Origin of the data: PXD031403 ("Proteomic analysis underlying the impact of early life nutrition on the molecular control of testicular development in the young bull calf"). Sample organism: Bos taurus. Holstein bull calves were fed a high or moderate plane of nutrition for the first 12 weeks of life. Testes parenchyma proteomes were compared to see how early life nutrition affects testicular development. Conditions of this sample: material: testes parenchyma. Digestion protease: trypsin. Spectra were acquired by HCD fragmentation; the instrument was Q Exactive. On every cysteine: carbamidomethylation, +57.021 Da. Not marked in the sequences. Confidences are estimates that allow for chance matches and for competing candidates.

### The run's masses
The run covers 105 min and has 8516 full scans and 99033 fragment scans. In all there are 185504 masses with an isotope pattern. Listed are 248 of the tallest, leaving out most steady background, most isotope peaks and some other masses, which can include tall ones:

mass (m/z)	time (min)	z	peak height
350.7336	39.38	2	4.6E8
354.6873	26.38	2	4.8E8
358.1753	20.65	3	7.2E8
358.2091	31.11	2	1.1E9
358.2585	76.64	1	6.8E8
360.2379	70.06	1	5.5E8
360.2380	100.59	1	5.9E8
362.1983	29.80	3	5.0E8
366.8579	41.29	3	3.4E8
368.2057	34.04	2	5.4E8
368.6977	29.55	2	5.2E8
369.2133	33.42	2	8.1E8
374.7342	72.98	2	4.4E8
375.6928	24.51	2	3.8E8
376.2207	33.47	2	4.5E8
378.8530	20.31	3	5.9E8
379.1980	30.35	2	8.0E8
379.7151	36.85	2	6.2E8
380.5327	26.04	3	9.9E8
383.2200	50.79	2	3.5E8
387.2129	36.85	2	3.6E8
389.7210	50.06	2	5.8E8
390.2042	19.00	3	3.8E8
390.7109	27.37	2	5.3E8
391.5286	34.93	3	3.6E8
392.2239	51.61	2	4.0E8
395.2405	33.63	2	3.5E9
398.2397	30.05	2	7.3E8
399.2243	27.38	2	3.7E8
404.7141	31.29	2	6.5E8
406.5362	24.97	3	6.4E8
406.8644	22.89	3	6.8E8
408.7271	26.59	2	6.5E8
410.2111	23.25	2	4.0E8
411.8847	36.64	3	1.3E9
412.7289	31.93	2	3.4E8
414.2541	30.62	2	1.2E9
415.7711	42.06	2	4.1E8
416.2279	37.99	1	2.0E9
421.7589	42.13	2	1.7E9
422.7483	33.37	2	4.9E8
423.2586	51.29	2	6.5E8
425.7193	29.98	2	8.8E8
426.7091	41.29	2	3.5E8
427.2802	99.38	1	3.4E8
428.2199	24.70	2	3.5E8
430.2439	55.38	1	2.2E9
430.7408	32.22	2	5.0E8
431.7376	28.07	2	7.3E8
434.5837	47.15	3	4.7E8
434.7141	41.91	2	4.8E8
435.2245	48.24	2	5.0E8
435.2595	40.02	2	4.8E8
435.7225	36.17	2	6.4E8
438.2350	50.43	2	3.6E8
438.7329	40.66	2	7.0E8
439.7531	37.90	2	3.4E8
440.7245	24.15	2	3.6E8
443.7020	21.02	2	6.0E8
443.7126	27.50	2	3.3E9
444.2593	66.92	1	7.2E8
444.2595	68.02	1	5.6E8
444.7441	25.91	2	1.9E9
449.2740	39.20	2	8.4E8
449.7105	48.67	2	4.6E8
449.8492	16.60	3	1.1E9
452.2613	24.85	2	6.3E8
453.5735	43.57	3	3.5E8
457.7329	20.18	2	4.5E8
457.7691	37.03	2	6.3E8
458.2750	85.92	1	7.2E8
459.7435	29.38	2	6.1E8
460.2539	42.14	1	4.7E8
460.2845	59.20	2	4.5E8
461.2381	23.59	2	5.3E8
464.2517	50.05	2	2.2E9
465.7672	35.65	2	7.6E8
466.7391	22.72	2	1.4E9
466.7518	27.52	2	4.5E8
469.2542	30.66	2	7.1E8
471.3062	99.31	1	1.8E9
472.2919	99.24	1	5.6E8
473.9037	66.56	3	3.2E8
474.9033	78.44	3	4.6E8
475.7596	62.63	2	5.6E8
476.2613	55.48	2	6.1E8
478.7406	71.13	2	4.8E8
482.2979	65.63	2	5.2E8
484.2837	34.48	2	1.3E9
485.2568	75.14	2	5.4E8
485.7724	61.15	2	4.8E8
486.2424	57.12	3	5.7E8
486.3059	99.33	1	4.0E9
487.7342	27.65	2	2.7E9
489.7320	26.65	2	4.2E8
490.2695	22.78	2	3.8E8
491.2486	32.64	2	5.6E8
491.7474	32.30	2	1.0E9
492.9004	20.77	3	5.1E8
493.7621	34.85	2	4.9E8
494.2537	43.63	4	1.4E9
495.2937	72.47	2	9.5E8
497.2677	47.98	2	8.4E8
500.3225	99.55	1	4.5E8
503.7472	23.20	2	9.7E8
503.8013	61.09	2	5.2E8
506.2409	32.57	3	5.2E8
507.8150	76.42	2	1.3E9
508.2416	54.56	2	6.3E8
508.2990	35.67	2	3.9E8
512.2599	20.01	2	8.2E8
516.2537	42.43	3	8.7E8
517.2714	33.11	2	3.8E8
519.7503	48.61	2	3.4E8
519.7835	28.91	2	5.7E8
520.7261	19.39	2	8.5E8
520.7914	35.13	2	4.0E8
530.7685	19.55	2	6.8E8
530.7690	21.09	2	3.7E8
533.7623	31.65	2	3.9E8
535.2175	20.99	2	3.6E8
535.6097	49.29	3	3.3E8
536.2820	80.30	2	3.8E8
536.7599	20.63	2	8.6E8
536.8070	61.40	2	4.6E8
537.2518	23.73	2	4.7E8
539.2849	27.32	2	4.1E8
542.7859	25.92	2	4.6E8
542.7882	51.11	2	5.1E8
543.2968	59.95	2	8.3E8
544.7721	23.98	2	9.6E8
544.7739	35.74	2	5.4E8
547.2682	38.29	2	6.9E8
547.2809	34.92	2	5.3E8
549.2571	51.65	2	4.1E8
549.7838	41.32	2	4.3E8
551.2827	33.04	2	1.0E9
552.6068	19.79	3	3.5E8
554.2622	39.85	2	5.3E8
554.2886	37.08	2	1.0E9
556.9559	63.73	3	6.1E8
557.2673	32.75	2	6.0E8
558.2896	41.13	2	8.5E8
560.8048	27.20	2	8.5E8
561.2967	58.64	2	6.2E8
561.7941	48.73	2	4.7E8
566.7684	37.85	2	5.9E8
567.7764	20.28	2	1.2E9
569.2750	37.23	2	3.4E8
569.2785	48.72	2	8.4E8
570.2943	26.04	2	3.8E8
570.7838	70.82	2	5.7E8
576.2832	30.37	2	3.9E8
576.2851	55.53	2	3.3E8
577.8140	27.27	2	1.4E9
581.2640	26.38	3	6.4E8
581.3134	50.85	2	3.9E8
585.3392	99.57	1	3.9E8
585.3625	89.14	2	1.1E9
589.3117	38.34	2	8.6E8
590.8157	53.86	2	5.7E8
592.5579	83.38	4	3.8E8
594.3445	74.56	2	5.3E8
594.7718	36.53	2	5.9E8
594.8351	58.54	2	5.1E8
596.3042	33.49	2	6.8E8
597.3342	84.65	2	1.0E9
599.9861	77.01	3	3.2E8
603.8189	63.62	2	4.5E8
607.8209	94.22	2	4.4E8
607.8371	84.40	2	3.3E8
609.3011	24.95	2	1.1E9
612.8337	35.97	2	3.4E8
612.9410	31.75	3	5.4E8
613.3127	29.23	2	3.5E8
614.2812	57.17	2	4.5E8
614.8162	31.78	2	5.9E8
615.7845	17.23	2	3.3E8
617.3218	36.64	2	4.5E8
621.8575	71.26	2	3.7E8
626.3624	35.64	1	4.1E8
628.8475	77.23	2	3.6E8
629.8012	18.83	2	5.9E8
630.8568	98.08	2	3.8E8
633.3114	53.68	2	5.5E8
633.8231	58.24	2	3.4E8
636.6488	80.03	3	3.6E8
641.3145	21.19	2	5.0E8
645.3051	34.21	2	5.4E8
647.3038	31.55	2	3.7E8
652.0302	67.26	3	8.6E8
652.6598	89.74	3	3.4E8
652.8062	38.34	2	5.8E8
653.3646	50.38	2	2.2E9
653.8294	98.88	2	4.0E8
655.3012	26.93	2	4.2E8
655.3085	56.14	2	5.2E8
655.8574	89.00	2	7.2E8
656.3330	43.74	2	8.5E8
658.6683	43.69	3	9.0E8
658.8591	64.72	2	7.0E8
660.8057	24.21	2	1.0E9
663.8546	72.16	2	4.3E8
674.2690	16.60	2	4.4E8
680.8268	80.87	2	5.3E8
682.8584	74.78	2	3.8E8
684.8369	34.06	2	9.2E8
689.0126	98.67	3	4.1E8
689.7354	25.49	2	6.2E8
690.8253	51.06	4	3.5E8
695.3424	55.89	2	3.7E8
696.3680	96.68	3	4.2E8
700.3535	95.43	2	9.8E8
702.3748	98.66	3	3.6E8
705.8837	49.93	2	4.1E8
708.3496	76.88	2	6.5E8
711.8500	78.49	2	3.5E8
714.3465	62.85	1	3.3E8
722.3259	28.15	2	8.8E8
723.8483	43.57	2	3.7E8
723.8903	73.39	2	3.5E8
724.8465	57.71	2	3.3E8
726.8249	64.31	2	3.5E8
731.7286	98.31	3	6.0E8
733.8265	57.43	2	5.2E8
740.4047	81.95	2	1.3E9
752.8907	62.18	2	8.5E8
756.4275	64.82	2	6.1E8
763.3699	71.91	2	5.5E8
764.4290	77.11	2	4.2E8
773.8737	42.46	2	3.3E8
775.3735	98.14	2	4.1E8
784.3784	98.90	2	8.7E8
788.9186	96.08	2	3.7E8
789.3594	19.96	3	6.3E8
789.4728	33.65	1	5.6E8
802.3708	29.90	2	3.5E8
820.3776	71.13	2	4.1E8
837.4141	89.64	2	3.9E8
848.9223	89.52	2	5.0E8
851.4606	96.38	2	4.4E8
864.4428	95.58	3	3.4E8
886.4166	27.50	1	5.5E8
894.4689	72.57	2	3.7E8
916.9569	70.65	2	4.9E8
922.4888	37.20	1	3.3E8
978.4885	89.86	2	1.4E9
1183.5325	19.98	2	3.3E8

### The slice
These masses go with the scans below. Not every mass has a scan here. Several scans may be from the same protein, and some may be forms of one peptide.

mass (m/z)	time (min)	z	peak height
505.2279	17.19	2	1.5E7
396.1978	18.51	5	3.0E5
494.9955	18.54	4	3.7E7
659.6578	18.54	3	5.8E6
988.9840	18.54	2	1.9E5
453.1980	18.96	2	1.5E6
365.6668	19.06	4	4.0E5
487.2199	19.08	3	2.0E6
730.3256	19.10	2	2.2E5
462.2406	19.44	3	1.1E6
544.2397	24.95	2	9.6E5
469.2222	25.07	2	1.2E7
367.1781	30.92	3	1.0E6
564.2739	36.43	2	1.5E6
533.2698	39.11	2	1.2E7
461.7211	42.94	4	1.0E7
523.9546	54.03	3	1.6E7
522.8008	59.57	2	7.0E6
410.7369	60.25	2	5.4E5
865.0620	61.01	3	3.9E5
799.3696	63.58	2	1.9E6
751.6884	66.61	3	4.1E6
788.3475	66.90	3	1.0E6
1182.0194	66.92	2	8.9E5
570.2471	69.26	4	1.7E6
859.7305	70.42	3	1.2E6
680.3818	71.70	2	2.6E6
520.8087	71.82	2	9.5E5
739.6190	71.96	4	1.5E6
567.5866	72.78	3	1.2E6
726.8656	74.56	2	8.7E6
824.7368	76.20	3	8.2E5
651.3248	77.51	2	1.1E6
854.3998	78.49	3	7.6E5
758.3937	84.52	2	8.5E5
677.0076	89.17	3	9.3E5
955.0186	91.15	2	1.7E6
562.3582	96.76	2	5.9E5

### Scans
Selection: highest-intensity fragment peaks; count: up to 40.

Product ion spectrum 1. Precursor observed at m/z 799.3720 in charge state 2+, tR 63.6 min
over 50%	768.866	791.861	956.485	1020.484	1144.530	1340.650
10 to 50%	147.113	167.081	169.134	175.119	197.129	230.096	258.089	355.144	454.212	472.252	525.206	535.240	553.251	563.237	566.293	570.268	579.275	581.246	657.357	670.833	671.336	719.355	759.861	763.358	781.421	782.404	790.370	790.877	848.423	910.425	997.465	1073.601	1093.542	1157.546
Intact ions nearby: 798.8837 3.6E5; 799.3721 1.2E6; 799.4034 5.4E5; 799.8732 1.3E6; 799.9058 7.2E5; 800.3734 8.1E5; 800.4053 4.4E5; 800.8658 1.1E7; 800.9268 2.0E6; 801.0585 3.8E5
Ranking:
1. CPPVFSFGNSEQTK, 0.99
Assignments:
147.113: y1
763.358: y7
910.425: y8
997.465: y9
1144.530: y10
1340.650: y12
670.833: y12(2+)
719.355: y13(2+)
258.089: b2
355.144: b3
454.212: b4
230.096: a2
790.370: precursor-H2O(2+)
671.336: y12(2+) iso1
790.877: precursor-H2O(2+) iso1

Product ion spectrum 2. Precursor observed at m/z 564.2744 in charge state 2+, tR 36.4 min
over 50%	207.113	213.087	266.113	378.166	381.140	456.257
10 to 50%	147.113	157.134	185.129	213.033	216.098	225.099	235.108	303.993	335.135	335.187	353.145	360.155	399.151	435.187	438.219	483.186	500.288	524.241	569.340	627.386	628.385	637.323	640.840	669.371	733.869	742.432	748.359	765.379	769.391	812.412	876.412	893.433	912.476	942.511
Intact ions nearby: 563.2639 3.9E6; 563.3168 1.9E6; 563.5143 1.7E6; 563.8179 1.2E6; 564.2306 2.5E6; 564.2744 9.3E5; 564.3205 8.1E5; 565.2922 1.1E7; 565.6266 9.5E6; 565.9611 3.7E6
Ranking:
1. SFQQLTM(+15.99)EK, 0.99
Assignments:
147.113: y1
524.241: y4
637.323: y5
765.379: y6
893.433: y7
235.108: b2
748.359: y6-NH3
876.412: y7-NH3
438.219: y7-H2O(2+)
207.113: a2

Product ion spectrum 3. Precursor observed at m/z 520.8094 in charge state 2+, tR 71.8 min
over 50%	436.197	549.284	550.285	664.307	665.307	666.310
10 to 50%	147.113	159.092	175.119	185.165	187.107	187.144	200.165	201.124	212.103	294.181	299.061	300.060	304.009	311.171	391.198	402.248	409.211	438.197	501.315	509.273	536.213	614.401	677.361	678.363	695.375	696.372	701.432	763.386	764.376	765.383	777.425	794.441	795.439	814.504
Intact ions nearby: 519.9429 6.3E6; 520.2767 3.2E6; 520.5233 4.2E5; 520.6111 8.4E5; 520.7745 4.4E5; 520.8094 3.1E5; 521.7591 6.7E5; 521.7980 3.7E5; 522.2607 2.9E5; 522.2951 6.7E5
Ranking:
1. EPLSLVNLR, 0.99
Assignments:
175.119: y1
402.248: y3
501.315: y4
614.401: y5
701.432: y6
814.504: y7
409.211: b4-H2O

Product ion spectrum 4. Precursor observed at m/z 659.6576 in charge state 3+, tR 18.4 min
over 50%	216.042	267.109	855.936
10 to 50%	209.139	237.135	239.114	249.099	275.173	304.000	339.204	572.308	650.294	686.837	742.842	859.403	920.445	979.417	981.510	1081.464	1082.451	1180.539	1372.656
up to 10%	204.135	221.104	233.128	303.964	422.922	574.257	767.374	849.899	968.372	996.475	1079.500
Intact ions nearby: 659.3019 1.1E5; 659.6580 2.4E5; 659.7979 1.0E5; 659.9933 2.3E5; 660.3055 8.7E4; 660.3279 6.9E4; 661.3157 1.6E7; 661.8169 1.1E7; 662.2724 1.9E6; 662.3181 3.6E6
Ranking:
1. HEPLQPAAHHSAEPAEAGK, 0.90
Assignments:
204.135: y2
275.173: y3
572.308: y6
859.403: y9
996.475: y10
1372.656: y14
686.837: y14(2+)
855.936: y17(2+)
920.445: y18(2+)
267.109: b2
249.099: b2-H2O
742.842: b14-H2O(2+)
239.114: a2
339.204: int PLQ

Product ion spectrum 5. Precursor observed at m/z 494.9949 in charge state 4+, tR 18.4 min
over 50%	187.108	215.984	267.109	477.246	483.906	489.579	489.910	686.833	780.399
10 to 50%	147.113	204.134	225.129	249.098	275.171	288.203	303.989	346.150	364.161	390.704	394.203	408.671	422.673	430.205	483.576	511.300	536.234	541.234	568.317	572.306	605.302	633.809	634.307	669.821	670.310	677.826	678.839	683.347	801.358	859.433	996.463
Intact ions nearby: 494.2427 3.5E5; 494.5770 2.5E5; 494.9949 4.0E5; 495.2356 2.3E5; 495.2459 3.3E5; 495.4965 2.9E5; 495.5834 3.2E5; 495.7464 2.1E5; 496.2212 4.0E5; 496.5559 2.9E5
The same neutral mass as scan 4, in a different charge state and at about the same time. Recurring here: that scan's b2, y2, y3, y6 and y14(2+).
Ranking:
1. HEPLQPAAHHSAEPAEAGK, 0.99
Assignments:
147.113: y1
204.134: y2
275.171: y3
572.306: y6
686.833: y14(2+)
267.109: b2
364.161: b3
477.246: b4
605.302: b5
187.108: y2-NH3
677.826: y14-H2O(2+)
249.098: b2-H2O
346.150: b3-H2O

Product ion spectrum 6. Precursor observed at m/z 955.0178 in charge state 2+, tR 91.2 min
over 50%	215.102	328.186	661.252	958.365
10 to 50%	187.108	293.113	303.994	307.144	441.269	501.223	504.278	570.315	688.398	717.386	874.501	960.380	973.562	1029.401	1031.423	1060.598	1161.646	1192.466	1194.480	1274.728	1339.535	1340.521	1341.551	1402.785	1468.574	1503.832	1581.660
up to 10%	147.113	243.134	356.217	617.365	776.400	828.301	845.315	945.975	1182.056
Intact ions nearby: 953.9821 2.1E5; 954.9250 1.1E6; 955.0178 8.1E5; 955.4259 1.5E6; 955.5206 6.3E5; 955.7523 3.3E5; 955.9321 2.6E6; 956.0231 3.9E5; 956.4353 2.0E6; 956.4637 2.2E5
Ranking:
1. YELTQLTSVSVALGQTAK, 0.99
Assignments:
147.113: y1
504.278: y5
617.365: y6
688.398: y7
874.501: y9
973.562: y10
1060.598: y11
1161.646: y12
1274.728: y13
1402.785: y14
1503.832: y15
293.113: b2

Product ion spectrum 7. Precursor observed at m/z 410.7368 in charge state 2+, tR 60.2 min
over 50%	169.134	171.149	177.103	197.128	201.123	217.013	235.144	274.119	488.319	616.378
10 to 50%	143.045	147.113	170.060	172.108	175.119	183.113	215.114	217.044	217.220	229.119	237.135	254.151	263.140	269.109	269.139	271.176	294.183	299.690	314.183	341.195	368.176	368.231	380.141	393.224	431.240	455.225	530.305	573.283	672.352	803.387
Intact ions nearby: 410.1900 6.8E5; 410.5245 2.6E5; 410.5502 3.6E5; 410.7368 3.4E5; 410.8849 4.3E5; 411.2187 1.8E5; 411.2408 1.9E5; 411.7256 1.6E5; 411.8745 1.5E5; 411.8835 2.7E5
Ranking:
1. GFQSLLR, 0.95
Assignments:
175.119: y1
488.319: y4
616.378: y5
271.176: y2-NH3
299.690: y5-H2O(2+)
177.103: a2

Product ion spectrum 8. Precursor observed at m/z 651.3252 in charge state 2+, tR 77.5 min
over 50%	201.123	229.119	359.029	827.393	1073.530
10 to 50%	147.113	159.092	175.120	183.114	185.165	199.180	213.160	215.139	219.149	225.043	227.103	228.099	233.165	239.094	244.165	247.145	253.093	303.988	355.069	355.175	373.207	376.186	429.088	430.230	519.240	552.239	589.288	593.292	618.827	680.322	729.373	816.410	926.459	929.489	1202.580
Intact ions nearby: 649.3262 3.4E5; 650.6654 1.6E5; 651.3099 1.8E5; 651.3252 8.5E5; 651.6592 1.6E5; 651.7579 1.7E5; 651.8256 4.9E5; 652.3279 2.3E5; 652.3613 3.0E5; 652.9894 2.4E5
Ranking:
1. VEFVFSYGPEK, 0.99
Assignments:
147.113: y1
373.207: y3
430.230: y4
593.292: y5
680.322: y6
827.393: y7
926.459: y8
1073.530: y9
1202.580: y10
229.119: b2
376.186: b3
201.123: a2
219.149: int FV-CO
227.103: int PE
247.145: int FV

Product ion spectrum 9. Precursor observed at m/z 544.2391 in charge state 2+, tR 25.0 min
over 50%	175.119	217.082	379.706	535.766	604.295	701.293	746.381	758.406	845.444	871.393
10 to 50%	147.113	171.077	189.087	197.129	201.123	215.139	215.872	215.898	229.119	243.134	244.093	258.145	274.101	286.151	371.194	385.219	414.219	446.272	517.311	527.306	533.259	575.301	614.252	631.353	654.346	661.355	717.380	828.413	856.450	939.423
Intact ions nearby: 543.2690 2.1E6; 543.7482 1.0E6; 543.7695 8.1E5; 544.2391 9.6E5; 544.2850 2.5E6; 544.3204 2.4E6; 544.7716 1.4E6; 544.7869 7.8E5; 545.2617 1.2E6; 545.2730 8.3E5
Ranking:
1. TDGLSSCGYK, 0.99
Assignments:
147.113: y1
614.252: y5
701.293: y6
871.393: y8
217.082: b2
274.101: b3
189.087: a2
258.145: int GLS
Apparently also in the isolation window: QDVDNASLAR, charge 2, m/z 544.77; its peaks: y1 175.119, b2 244.093, y4 446.272, y5 517.311, y6 631.353, y7 746.381, y8 845.444

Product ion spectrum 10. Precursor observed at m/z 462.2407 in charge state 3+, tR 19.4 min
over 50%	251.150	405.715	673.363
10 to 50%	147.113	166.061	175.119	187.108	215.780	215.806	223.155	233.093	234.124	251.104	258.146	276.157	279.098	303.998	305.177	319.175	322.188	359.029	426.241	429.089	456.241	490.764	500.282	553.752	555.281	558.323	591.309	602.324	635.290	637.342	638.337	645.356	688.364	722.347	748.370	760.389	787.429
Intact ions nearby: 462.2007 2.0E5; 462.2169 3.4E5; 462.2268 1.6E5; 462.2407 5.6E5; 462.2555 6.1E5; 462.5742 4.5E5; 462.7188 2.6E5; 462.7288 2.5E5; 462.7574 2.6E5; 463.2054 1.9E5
Ranking:
1. IRTEHLTEEEK, 0.99
Assignments:
147.113: y1
276.157: y2
635.290: y5
748.370: y6
500.282: b4
637.342: b5
319.175: b5(2+)
426.241: b7(2+)
490.764: b8(2+)
555.281: b9(2+)
258.146: y2-H2O
456.241: precursor-H2O(3+)

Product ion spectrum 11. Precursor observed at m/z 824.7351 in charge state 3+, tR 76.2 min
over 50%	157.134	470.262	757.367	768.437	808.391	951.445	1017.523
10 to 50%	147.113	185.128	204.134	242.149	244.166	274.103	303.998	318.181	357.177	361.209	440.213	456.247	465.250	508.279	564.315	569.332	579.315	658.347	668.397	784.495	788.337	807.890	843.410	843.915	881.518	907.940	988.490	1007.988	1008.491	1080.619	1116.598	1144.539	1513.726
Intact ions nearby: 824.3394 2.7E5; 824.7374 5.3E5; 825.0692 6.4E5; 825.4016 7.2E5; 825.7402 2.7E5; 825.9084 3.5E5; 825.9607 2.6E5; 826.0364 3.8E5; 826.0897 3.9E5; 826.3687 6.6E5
Ranking:
1. ALGSELSEATPALEDMRPVGEDGK, 0.90
Assignments:
147.113: y1
204.134: y2
988.490: y9
1513.726: y14
757.367: y14(2+)
807.890: y15(2+)
843.410: y16(2+)
907.940: y17(2+)
951.445: y18(2+)
1007.988: y19(2+)
1144.539: y22(2+)
185.128: b2
242.149: b3
658.347: b7
440.213: b5-H2O
157.134: a2
274.103: int GSE
808.391: y15(2+) iso1
843.915: y16(2+) iso1
1008.491: y19(2+) iso1
Apparently also in the isolation window: GM(+15.99)NTLVGYDLVPEPK, charge 2, m/z 824.92; its peaks: y2 244.166, y4 470.262, y5 569.332, y9 1017.523, y10 1116.598

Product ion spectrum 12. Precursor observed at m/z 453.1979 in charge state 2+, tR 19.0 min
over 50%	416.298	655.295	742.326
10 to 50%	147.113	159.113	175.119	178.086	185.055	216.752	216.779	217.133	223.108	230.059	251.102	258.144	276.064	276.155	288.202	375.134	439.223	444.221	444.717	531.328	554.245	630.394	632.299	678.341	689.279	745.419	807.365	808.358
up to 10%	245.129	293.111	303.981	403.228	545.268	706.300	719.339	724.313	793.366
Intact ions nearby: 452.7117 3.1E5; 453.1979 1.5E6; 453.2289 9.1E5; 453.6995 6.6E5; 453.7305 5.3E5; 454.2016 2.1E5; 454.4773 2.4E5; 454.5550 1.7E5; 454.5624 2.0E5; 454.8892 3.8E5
Ranking:
1. YSTDYEK, 0.99
Assignments:
147.113: y1
276.155: y2
439.223: y3
554.245: y4
655.295: y5
742.326: y6
251.102: b2
258.144: y2-H2O
724.313: y6-H2O
223.108: a2

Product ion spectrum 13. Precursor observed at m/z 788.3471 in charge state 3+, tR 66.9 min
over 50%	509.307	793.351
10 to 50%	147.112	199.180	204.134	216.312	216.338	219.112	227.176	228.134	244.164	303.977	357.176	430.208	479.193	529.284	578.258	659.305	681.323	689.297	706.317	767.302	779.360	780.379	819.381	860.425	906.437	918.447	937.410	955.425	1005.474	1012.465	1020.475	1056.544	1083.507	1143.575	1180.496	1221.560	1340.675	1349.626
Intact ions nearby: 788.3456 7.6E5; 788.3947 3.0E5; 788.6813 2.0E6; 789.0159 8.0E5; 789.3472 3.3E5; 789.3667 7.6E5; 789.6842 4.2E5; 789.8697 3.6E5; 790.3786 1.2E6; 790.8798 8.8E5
Ranking:
1. MGSAYQEGLGADYNLSQVCDGK, 0.99
Assignments:
147.112: y1
204.134: y2
479.193: y4
578.258: y5
706.317: y6
793.351: y7
906.437: y8
1020.475: y9
767.302: b7
937.410: b9
1180.496: b12
689.297: y6-NH3
228.134: int GLG
357.176: int EGLG

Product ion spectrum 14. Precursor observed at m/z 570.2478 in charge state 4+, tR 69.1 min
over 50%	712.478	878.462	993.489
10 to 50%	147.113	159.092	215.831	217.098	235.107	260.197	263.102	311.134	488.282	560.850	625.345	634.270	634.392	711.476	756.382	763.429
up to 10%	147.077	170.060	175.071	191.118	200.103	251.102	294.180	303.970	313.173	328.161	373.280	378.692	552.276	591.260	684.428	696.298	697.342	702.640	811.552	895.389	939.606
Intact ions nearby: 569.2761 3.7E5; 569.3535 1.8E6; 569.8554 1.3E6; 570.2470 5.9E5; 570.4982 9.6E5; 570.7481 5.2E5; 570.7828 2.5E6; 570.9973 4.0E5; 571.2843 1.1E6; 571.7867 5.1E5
Ranking: no confident match

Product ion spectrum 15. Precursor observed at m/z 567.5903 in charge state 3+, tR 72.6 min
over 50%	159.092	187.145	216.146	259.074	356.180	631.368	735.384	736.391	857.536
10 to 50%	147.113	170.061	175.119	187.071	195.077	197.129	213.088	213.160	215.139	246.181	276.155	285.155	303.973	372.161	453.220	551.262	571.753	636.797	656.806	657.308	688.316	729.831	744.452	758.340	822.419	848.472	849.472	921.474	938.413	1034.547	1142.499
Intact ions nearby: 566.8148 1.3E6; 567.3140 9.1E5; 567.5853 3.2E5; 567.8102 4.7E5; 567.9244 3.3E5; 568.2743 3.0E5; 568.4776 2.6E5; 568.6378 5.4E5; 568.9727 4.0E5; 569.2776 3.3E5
Ranking:
1. WSDGLGFSYHNFDR, 0.90
Assignments:
175.119: y1
551.262: y4
688.316: y5
938.413: y7
1142.499: y9
571.753: y9(2+)
656.806: y11(2+)
159.092: immonium W
657.308: y11(2+) iso1

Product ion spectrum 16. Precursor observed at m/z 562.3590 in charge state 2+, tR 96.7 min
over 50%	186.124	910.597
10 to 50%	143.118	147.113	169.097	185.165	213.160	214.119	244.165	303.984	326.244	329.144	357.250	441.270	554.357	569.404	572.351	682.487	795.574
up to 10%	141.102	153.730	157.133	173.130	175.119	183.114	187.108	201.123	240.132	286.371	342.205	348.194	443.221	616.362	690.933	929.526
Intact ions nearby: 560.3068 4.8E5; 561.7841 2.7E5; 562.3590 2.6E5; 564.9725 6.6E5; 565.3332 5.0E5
Ranking:
1. NVDIIVLLPK, 0.99
Assignments:
147.113: y1
244.165: y2
357.250: y3
569.404: y5
682.487: y6
795.574: y7
910.597: y8
214.119: b2
329.144: b3
186.124: a2
185.165: int IV-CO
213.160: int IV
326.244: int IIV
342.205: int DII
441.270: int VDII

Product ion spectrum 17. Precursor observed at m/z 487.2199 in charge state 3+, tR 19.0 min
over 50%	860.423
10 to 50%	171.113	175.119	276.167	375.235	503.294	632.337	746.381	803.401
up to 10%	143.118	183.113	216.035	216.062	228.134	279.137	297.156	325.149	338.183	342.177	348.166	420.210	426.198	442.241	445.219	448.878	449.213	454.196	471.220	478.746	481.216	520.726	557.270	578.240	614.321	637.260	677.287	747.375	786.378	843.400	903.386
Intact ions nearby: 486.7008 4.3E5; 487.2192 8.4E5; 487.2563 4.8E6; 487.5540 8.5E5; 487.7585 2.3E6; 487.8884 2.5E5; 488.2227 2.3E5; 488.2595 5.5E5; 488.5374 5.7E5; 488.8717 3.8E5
Ranking:
1. DFREEPEHDASK, 0.90
Assignments:
420.210: y4
557.270: y5
279.137: y5(2+)
448.878: y11(3+)
677.287: b5
903.386: b7
520.726: b8(2+)
578.240: b9(2+)
481.216: precursor-H2O(3+)
449.213: y11(3+) iso1

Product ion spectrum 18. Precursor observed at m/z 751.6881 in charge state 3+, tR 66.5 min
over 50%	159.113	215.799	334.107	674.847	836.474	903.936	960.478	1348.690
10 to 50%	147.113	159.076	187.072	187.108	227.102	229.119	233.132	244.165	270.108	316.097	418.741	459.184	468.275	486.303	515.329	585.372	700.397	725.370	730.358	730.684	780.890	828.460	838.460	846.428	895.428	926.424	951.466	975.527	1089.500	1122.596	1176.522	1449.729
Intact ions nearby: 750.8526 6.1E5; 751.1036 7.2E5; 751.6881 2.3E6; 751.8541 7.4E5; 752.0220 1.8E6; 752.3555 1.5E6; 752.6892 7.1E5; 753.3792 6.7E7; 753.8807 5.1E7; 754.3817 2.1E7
Ranking:
1. DAM(+15.99)LDNQTPEFFQDVNKPK, 0.99
Assignments:
147.113: y1
244.165: y2
486.303: y4
585.372: y5
700.397: y6
828.460: y7
975.527: y8
1122.596: y9
1348.690: y11
674.847: y11(2+)
1449.729: y12
725.370: y12(2+)
846.428: y14(2+)
903.936: y15(2+)
960.478: y16(2+)
187.072: b2
334.107: b3
780.890: y13-NH3(2+)
895.428: y15-NH3(2+)
951.466: y16-H2O(2+)
270.108: b3-CH4SO
316.097: b3-H2O
159.076: a2
730.358: precursor-CH4SO(3+)
227.102: int PE
229.119: int LD
459.184: int DNQT

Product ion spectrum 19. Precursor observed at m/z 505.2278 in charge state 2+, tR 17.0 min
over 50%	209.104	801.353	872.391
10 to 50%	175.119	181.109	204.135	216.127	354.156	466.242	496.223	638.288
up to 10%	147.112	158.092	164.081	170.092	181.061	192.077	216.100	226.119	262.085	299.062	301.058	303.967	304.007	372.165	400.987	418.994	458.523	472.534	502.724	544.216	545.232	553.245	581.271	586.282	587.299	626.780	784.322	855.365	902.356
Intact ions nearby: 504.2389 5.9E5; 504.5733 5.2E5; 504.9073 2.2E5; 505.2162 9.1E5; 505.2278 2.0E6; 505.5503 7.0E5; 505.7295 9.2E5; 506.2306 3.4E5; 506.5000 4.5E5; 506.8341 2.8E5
Ranking:
1. HAYGDQYR, 0.99
Assignments:
175.119: y1
466.242: y3
581.271: y4
638.288: y5
801.353: y6
872.391: y7
209.104: b2
372.165: b3
544.216: b5
158.092: y1-NH3
784.322: y6-NH3
855.365: y7-NH3
354.156: b3-H2O
181.109: a2
496.223: precursor-H2O(2+)

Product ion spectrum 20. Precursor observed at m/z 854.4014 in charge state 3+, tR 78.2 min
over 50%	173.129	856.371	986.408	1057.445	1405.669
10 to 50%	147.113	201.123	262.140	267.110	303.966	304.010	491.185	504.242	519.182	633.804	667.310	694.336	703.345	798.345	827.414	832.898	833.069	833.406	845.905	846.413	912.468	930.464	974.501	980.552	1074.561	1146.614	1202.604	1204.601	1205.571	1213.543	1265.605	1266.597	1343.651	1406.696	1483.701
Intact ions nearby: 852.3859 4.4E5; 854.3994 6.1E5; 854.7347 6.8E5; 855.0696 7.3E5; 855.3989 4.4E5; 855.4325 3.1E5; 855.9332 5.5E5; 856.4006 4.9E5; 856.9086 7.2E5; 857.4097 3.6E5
Ranking:
1. TVYLVHNFTESGGVAMGMYNQDK, 0.99
Assignments:
147.113: y1
262.140: y2
504.242: y4
667.310: y5
798.345: y6
986.408: y8
1057.445: y9
1213.543: y11
201.123: b2
974.501: b8
1204.601: b10
1405.669: b13
703.345: b13(2+)
694.336: b13-H2O(2+)
173.129: a2

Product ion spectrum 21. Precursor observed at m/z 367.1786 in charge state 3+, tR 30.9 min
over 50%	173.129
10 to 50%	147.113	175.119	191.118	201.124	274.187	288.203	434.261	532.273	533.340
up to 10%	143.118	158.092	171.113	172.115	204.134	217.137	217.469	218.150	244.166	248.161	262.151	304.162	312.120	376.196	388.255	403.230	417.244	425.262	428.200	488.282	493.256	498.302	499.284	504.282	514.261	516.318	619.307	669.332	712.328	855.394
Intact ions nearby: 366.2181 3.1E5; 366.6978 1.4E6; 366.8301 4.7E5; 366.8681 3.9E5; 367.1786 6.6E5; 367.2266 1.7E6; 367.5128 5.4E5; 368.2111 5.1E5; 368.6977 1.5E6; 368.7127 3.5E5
Ranking:
1. MLGEEDHLR, 0.99
Assignments:
175.119: y1
288.203: y2
425.262: y3
669.332: y5
855.394: y7
428.200: y7(2+)
158.092: y1-NH3
217.137: a2

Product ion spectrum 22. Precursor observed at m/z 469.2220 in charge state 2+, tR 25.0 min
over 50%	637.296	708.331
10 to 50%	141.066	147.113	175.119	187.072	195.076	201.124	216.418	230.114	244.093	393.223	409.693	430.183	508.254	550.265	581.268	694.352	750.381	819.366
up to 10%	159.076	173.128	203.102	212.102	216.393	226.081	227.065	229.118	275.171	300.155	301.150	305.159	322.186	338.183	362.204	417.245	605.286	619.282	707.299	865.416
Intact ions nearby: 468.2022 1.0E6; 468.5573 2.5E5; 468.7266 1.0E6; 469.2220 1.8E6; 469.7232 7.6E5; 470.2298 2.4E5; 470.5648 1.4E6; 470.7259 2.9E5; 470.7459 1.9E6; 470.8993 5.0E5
Ranking:
1. TQAEDAFR, 0.99
Assignments:
175.119: y1
322.186: y2
393.223: y3
508.254: y4
637.296: y5
708.331: y6
230.114: b2
301.150: b3
305.159: y2-NH3
619.282: y5-H2O
819.366: y7-NH3
409.693: y7-H2O(2+)
212.102: b2-H2O
159.076: int DA-CO
187.072: int DA

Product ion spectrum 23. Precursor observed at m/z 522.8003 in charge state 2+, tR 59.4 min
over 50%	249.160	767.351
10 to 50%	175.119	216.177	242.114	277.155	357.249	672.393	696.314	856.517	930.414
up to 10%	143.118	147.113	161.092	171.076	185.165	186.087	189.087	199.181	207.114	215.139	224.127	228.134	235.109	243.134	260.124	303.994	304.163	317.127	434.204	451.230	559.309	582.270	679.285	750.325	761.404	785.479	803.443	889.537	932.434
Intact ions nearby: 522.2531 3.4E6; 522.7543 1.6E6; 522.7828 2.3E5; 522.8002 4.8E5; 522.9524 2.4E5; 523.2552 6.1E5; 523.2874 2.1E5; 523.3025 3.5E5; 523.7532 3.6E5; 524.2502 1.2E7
Ranking:
1. TSAILSDPLK, 0.99
Assignments:
147.113: y1
357.249: y3
559.309: y5
672.393: y6
785.479: y7
856.517: y8
189.087: b2
260.124: b3
171.076: b2-H2O
242.114: b3-H2O
161.092: a2
Apparently also in the isolation window: LYANMFER, charge 2, m/z 522.25; its peaks: y1 175.119, b2 277.155, y2 304.163, y3 451.230, y4 582.270, y5 696.314, y6 767.351, y7 930.414

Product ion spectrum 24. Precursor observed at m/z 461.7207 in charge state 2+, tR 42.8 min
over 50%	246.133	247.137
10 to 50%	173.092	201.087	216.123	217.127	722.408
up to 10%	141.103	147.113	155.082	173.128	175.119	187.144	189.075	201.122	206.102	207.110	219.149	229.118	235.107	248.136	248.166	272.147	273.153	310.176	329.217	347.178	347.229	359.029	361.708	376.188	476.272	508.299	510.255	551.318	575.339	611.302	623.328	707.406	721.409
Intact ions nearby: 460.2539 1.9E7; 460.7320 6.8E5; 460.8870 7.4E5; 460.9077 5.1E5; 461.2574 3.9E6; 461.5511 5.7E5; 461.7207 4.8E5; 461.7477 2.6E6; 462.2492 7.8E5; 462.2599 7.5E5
Ranking: no peptide assigned

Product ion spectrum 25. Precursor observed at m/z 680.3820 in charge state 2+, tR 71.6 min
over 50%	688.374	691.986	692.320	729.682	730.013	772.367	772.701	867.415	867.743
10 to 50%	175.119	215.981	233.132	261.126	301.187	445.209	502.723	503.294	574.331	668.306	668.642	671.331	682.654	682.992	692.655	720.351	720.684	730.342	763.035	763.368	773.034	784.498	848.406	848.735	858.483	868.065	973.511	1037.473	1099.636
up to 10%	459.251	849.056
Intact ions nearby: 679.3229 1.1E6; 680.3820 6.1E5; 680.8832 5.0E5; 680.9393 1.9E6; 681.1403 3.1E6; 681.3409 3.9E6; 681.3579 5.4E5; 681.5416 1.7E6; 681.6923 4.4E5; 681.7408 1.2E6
Ranking:
1. M(+15.99)LSEVLLVSAPGK, 0.90
Assignments:
301.187: y3
459.251: y5
784.498: y8
1099.636: y11
261.126: b2
233.132: a2

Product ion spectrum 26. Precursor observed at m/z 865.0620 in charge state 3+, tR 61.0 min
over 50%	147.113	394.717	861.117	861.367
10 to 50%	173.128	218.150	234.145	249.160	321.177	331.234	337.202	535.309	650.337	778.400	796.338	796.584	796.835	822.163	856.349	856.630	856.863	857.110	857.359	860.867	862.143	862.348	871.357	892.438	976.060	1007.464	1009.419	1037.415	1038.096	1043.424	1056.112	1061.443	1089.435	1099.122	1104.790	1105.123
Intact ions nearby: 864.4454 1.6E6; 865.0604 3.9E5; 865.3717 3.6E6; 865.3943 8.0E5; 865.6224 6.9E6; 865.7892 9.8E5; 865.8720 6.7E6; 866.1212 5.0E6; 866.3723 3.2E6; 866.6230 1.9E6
Ranking:
1. TVYLVHNFTESGGVAM(+15.99)GM(+15.99)YNQDK, 0.60
Assignments:
147.113: y1
871.357: y7
1089.435: y9
1009.419: y18(2+)
796.338: y6-H2O
173.128: a2

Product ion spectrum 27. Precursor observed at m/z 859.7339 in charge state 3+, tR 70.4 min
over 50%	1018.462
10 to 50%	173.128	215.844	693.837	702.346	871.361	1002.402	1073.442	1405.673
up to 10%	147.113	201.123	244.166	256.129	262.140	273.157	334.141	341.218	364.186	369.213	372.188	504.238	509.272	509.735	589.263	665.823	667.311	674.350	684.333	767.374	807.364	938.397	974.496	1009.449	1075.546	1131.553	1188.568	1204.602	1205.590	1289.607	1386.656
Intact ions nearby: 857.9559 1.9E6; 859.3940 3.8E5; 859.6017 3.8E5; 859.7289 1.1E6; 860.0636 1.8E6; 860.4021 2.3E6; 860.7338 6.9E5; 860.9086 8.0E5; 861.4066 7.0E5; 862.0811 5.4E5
Compared with scan 20, the neutral mass is about 16.00 Da heavier. Shared peaks include scan 20's b2, b10, b13, y1, y2, y4 and y5. Shifted by that mass: scan 20's y8 to 1002.402, y9 to 1073.442.
Ranking:
1. TVYLVHNFTESGGVAMGM(+15.99)YNQDK, 0.98
Assignments:
147.113: y1
262.140: y2
504.238: y4
667.311: y5
871.361: y7
1002.402: y8
1073.442: y9
201.123: b2
364.186: b3
1075.546: b9
1204.602: b10
1405.673: b13
372.188: y3-H2O
807.364: y7-CH4SO
938.397: y8-CH4SO
665.823: b12-H2O(2+)
173.128: a2

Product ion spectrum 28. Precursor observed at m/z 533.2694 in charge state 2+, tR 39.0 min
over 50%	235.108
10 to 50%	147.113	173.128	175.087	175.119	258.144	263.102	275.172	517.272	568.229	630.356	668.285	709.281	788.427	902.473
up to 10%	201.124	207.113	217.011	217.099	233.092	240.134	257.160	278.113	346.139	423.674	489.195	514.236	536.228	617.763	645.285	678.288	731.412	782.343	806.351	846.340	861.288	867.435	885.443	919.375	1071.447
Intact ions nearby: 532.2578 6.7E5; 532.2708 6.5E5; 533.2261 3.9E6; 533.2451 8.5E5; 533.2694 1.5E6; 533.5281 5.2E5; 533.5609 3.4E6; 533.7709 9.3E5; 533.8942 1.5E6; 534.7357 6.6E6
Ranking:
1. YNGTLNLDR, 0.99
Assignments:
175.119: y1
517.272: y4
630.356: y5
731.412: y6
788.427: y7
902.473: y8
278.113: b2
885.443: y8-NH3

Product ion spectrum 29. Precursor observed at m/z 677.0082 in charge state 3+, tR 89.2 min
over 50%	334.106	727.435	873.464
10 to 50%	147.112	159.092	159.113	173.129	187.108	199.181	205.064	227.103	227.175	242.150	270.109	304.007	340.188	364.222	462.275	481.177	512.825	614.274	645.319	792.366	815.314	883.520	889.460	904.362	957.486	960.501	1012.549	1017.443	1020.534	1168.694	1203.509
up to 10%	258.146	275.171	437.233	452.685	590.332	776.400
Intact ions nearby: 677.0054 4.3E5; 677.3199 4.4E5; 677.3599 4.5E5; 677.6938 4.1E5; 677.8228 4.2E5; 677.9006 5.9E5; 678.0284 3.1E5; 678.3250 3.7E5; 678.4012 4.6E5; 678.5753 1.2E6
Ranking:
1. DFHNTSMALEGVPELLQK, 0.90
Assignments:
147.112: y1
275.171: y2
727.435: y6
364.222: y6(2+)
883.520: y8
1012.549: y9
957.486: y17(2+)
904.362: b8
452.685: b8(2+)
1017.443: b9
1203.509: b11
258.146: y2-NH3
590.332: y11-NH3(2+)
815.314: b7-H2O
340.188: int PEL
Apparently also in the isolation window: M(+15.99)GEFPWQMAIK, charge 2, m/z 677.32; its peaks: b2 205.064, b3 334.106, y4 462.275, b4 481.177, y7 873.464, y8 1020.534

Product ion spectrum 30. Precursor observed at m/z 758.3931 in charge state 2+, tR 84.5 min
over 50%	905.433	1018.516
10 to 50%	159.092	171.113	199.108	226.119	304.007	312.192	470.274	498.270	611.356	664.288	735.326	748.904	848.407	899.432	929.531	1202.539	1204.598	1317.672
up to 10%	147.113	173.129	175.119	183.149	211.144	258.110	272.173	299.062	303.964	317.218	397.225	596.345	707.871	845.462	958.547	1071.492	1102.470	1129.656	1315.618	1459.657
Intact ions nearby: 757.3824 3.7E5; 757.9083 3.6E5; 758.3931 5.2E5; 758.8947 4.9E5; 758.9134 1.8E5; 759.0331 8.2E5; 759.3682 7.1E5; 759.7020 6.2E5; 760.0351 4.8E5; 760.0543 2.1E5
Ranking:
1. TPLWIGLASEEGSR, 0.99
Assignments:
175.119: y1
664.288: y6
735.326: y7
848.407: y8
905.433: y9
1018.516: y10
1204.598: y11
1317.672: y12
707.871: y13(2+)
199.108: b2
312.192: b3
498.270: b4
611.356: b5
171.113: a2
470.274: a4
183.149: int PL-CO
211.144: int PL
397.225: int PLW
159.092: immonium W

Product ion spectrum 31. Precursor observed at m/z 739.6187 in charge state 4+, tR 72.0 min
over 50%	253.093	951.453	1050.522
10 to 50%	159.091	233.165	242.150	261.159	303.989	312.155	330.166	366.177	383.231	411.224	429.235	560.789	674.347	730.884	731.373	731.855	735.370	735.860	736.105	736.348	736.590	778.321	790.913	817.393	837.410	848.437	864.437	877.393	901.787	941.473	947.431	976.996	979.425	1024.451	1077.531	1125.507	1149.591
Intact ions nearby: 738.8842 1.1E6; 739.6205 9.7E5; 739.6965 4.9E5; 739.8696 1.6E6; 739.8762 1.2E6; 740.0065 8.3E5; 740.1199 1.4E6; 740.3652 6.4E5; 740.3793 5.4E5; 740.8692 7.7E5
Ranking:
1. DHLAAATHWASVDPAVVHPELNGAAYSR, 0.90
Assignments:
1077.531: y10
790.913: y15(2+)
941.473: y18(2+)
976.996: y19(2+)
901.787: y26(3+)
253.093: b2
366.177: b3
817.393: b8
312.155: int VDP
159.091: immonium W

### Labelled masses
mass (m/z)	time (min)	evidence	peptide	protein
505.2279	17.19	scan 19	HAYGDQYR	IDH1
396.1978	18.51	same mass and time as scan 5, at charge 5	HEPLQPAAHHSAEPAEAGK	MECP2
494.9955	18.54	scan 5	HEPLQPAAHHSAEPAEAGK	MECP2
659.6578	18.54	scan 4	HEPLQPAAHHSAEPAEAGK	MECP2
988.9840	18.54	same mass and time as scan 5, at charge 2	HEPLQPAAHHSAEPAEAGK	MECP2
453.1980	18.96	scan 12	YSTDYEK	NUP153
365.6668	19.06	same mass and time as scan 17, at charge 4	DFREEPEHDASK	TACC1
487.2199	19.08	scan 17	DFREEPEHDASK	TACC1
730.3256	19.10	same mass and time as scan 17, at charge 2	DFREEPEHDASK	TACC1
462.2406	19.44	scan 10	IRTEHLTEEEK	ANKRD13A
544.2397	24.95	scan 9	TDGLSSCGYK	B4GALT4
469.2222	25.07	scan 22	TQAEDAFR	FASN
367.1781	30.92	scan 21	MLGEEDHLR	SERPINB8
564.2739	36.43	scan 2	SFQQLTM(+15.99)EK	TACC1
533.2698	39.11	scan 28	YNGTLNLDR	FASN
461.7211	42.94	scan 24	unknown	-
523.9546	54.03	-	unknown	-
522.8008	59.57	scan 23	TSAILSDPLK	GM2A
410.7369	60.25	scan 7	GFQSLLR	SERPINB8
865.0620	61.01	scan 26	TVYLVHNFTESGGVAM(+15.99)GM(+15.99)YNQDK (uncertain)	IDH1, if the peptide is right
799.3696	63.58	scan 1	CPPVFSFGNSEQTK	NUP153
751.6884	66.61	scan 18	DAM(+15.99)LDNQTPEFFQDVNKPK	FASN
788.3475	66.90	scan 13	MGSAYQEGLGADYNLSQVCDGK	FASN
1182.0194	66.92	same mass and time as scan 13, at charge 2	MGSAYQEGLGADYNLSQVCDGK	FASN
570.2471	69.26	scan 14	unknown	-
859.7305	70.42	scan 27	TVYLVHNFTESGGVAMGM(+15.99)YNQDK	IDH1
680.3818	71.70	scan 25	M(+15.99)LSEVLLVSAPGK	MVK
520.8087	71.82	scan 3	EPLSLVNLR	PGAM5
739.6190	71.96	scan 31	DHLAAATHWASVDPAVVHPELNGAAYSR	CTBP1
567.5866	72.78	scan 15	WSDGLGFSYHNFDR	MRC2
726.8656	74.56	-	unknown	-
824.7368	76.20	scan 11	ALGSELSEATPALEDMRPVGEDGK	TACC1
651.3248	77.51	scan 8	VEFVFSYGPEK	TNS1
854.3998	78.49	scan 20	TVYLVHNFTESGGVAMGMYNQDK	IDH1
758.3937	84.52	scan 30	TPLWIGLASEEGSR	MRC2
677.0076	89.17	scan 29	DFHNTSMALEGVPELLQK	ANKRD13A
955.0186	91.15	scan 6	YELTQLTSVSVALGQTAK	Ig-like domain-containing protein (A0ABI0P604)
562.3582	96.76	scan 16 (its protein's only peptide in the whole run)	NVDIIVLLPK	THNSL2 (rests on one peptide)

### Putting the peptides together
- Scans 1 and 12: 2 peptides of Nuclear pore complex protein Nup153 (NUP153, A0A3Q1MAS6). These scans cover residues 405-411 and 1133-1146 of its 1480 residues.
- Scans 2, 11 and 17: 3 peptides of Transforming acidic coiled-coil containing protein 1 (TACC1, A0A3Q1LSQ0). These scans cover residues 134-145, 222-245 and 603-611 of its 742 residues.
- Scans 7 and 21: 2 peptides of Serpin B8 (SERPINB8, Q5BIR5). These scans cover residues 18-26 and 69-75 of its 374 residues.
- Scans 10 and 29: 2 peptides of Ankyrin repeat domain 13A (ANKRD13A, F1N545). These scans cover residues 98-115 and 281-291 of its 591 residues.
- Scans 13, 18, 22 and 28: 4 peptides of Fatty acid synthase (FASN, Q71SP7). These scans cover residues 1836-1843, 1979-2006 and 2452-2473 of its 2513 residues.
- Scans 15 and 30: 2 peptides of C-type mannose receptor 2 (MRC2, A0A3Q1M5H7). These scans cover residues 762-775 and 1180-1193 of its 1479 residues.
- Scans 19, 20 and 27: 2 peptides of Isocitrate dehydrogenase [NADP] cytoplasmic (IDH1, Q9XSG3). These scans cover residues 133-140 and 165-187 of its 414 residues. Scan 26 may belong here too.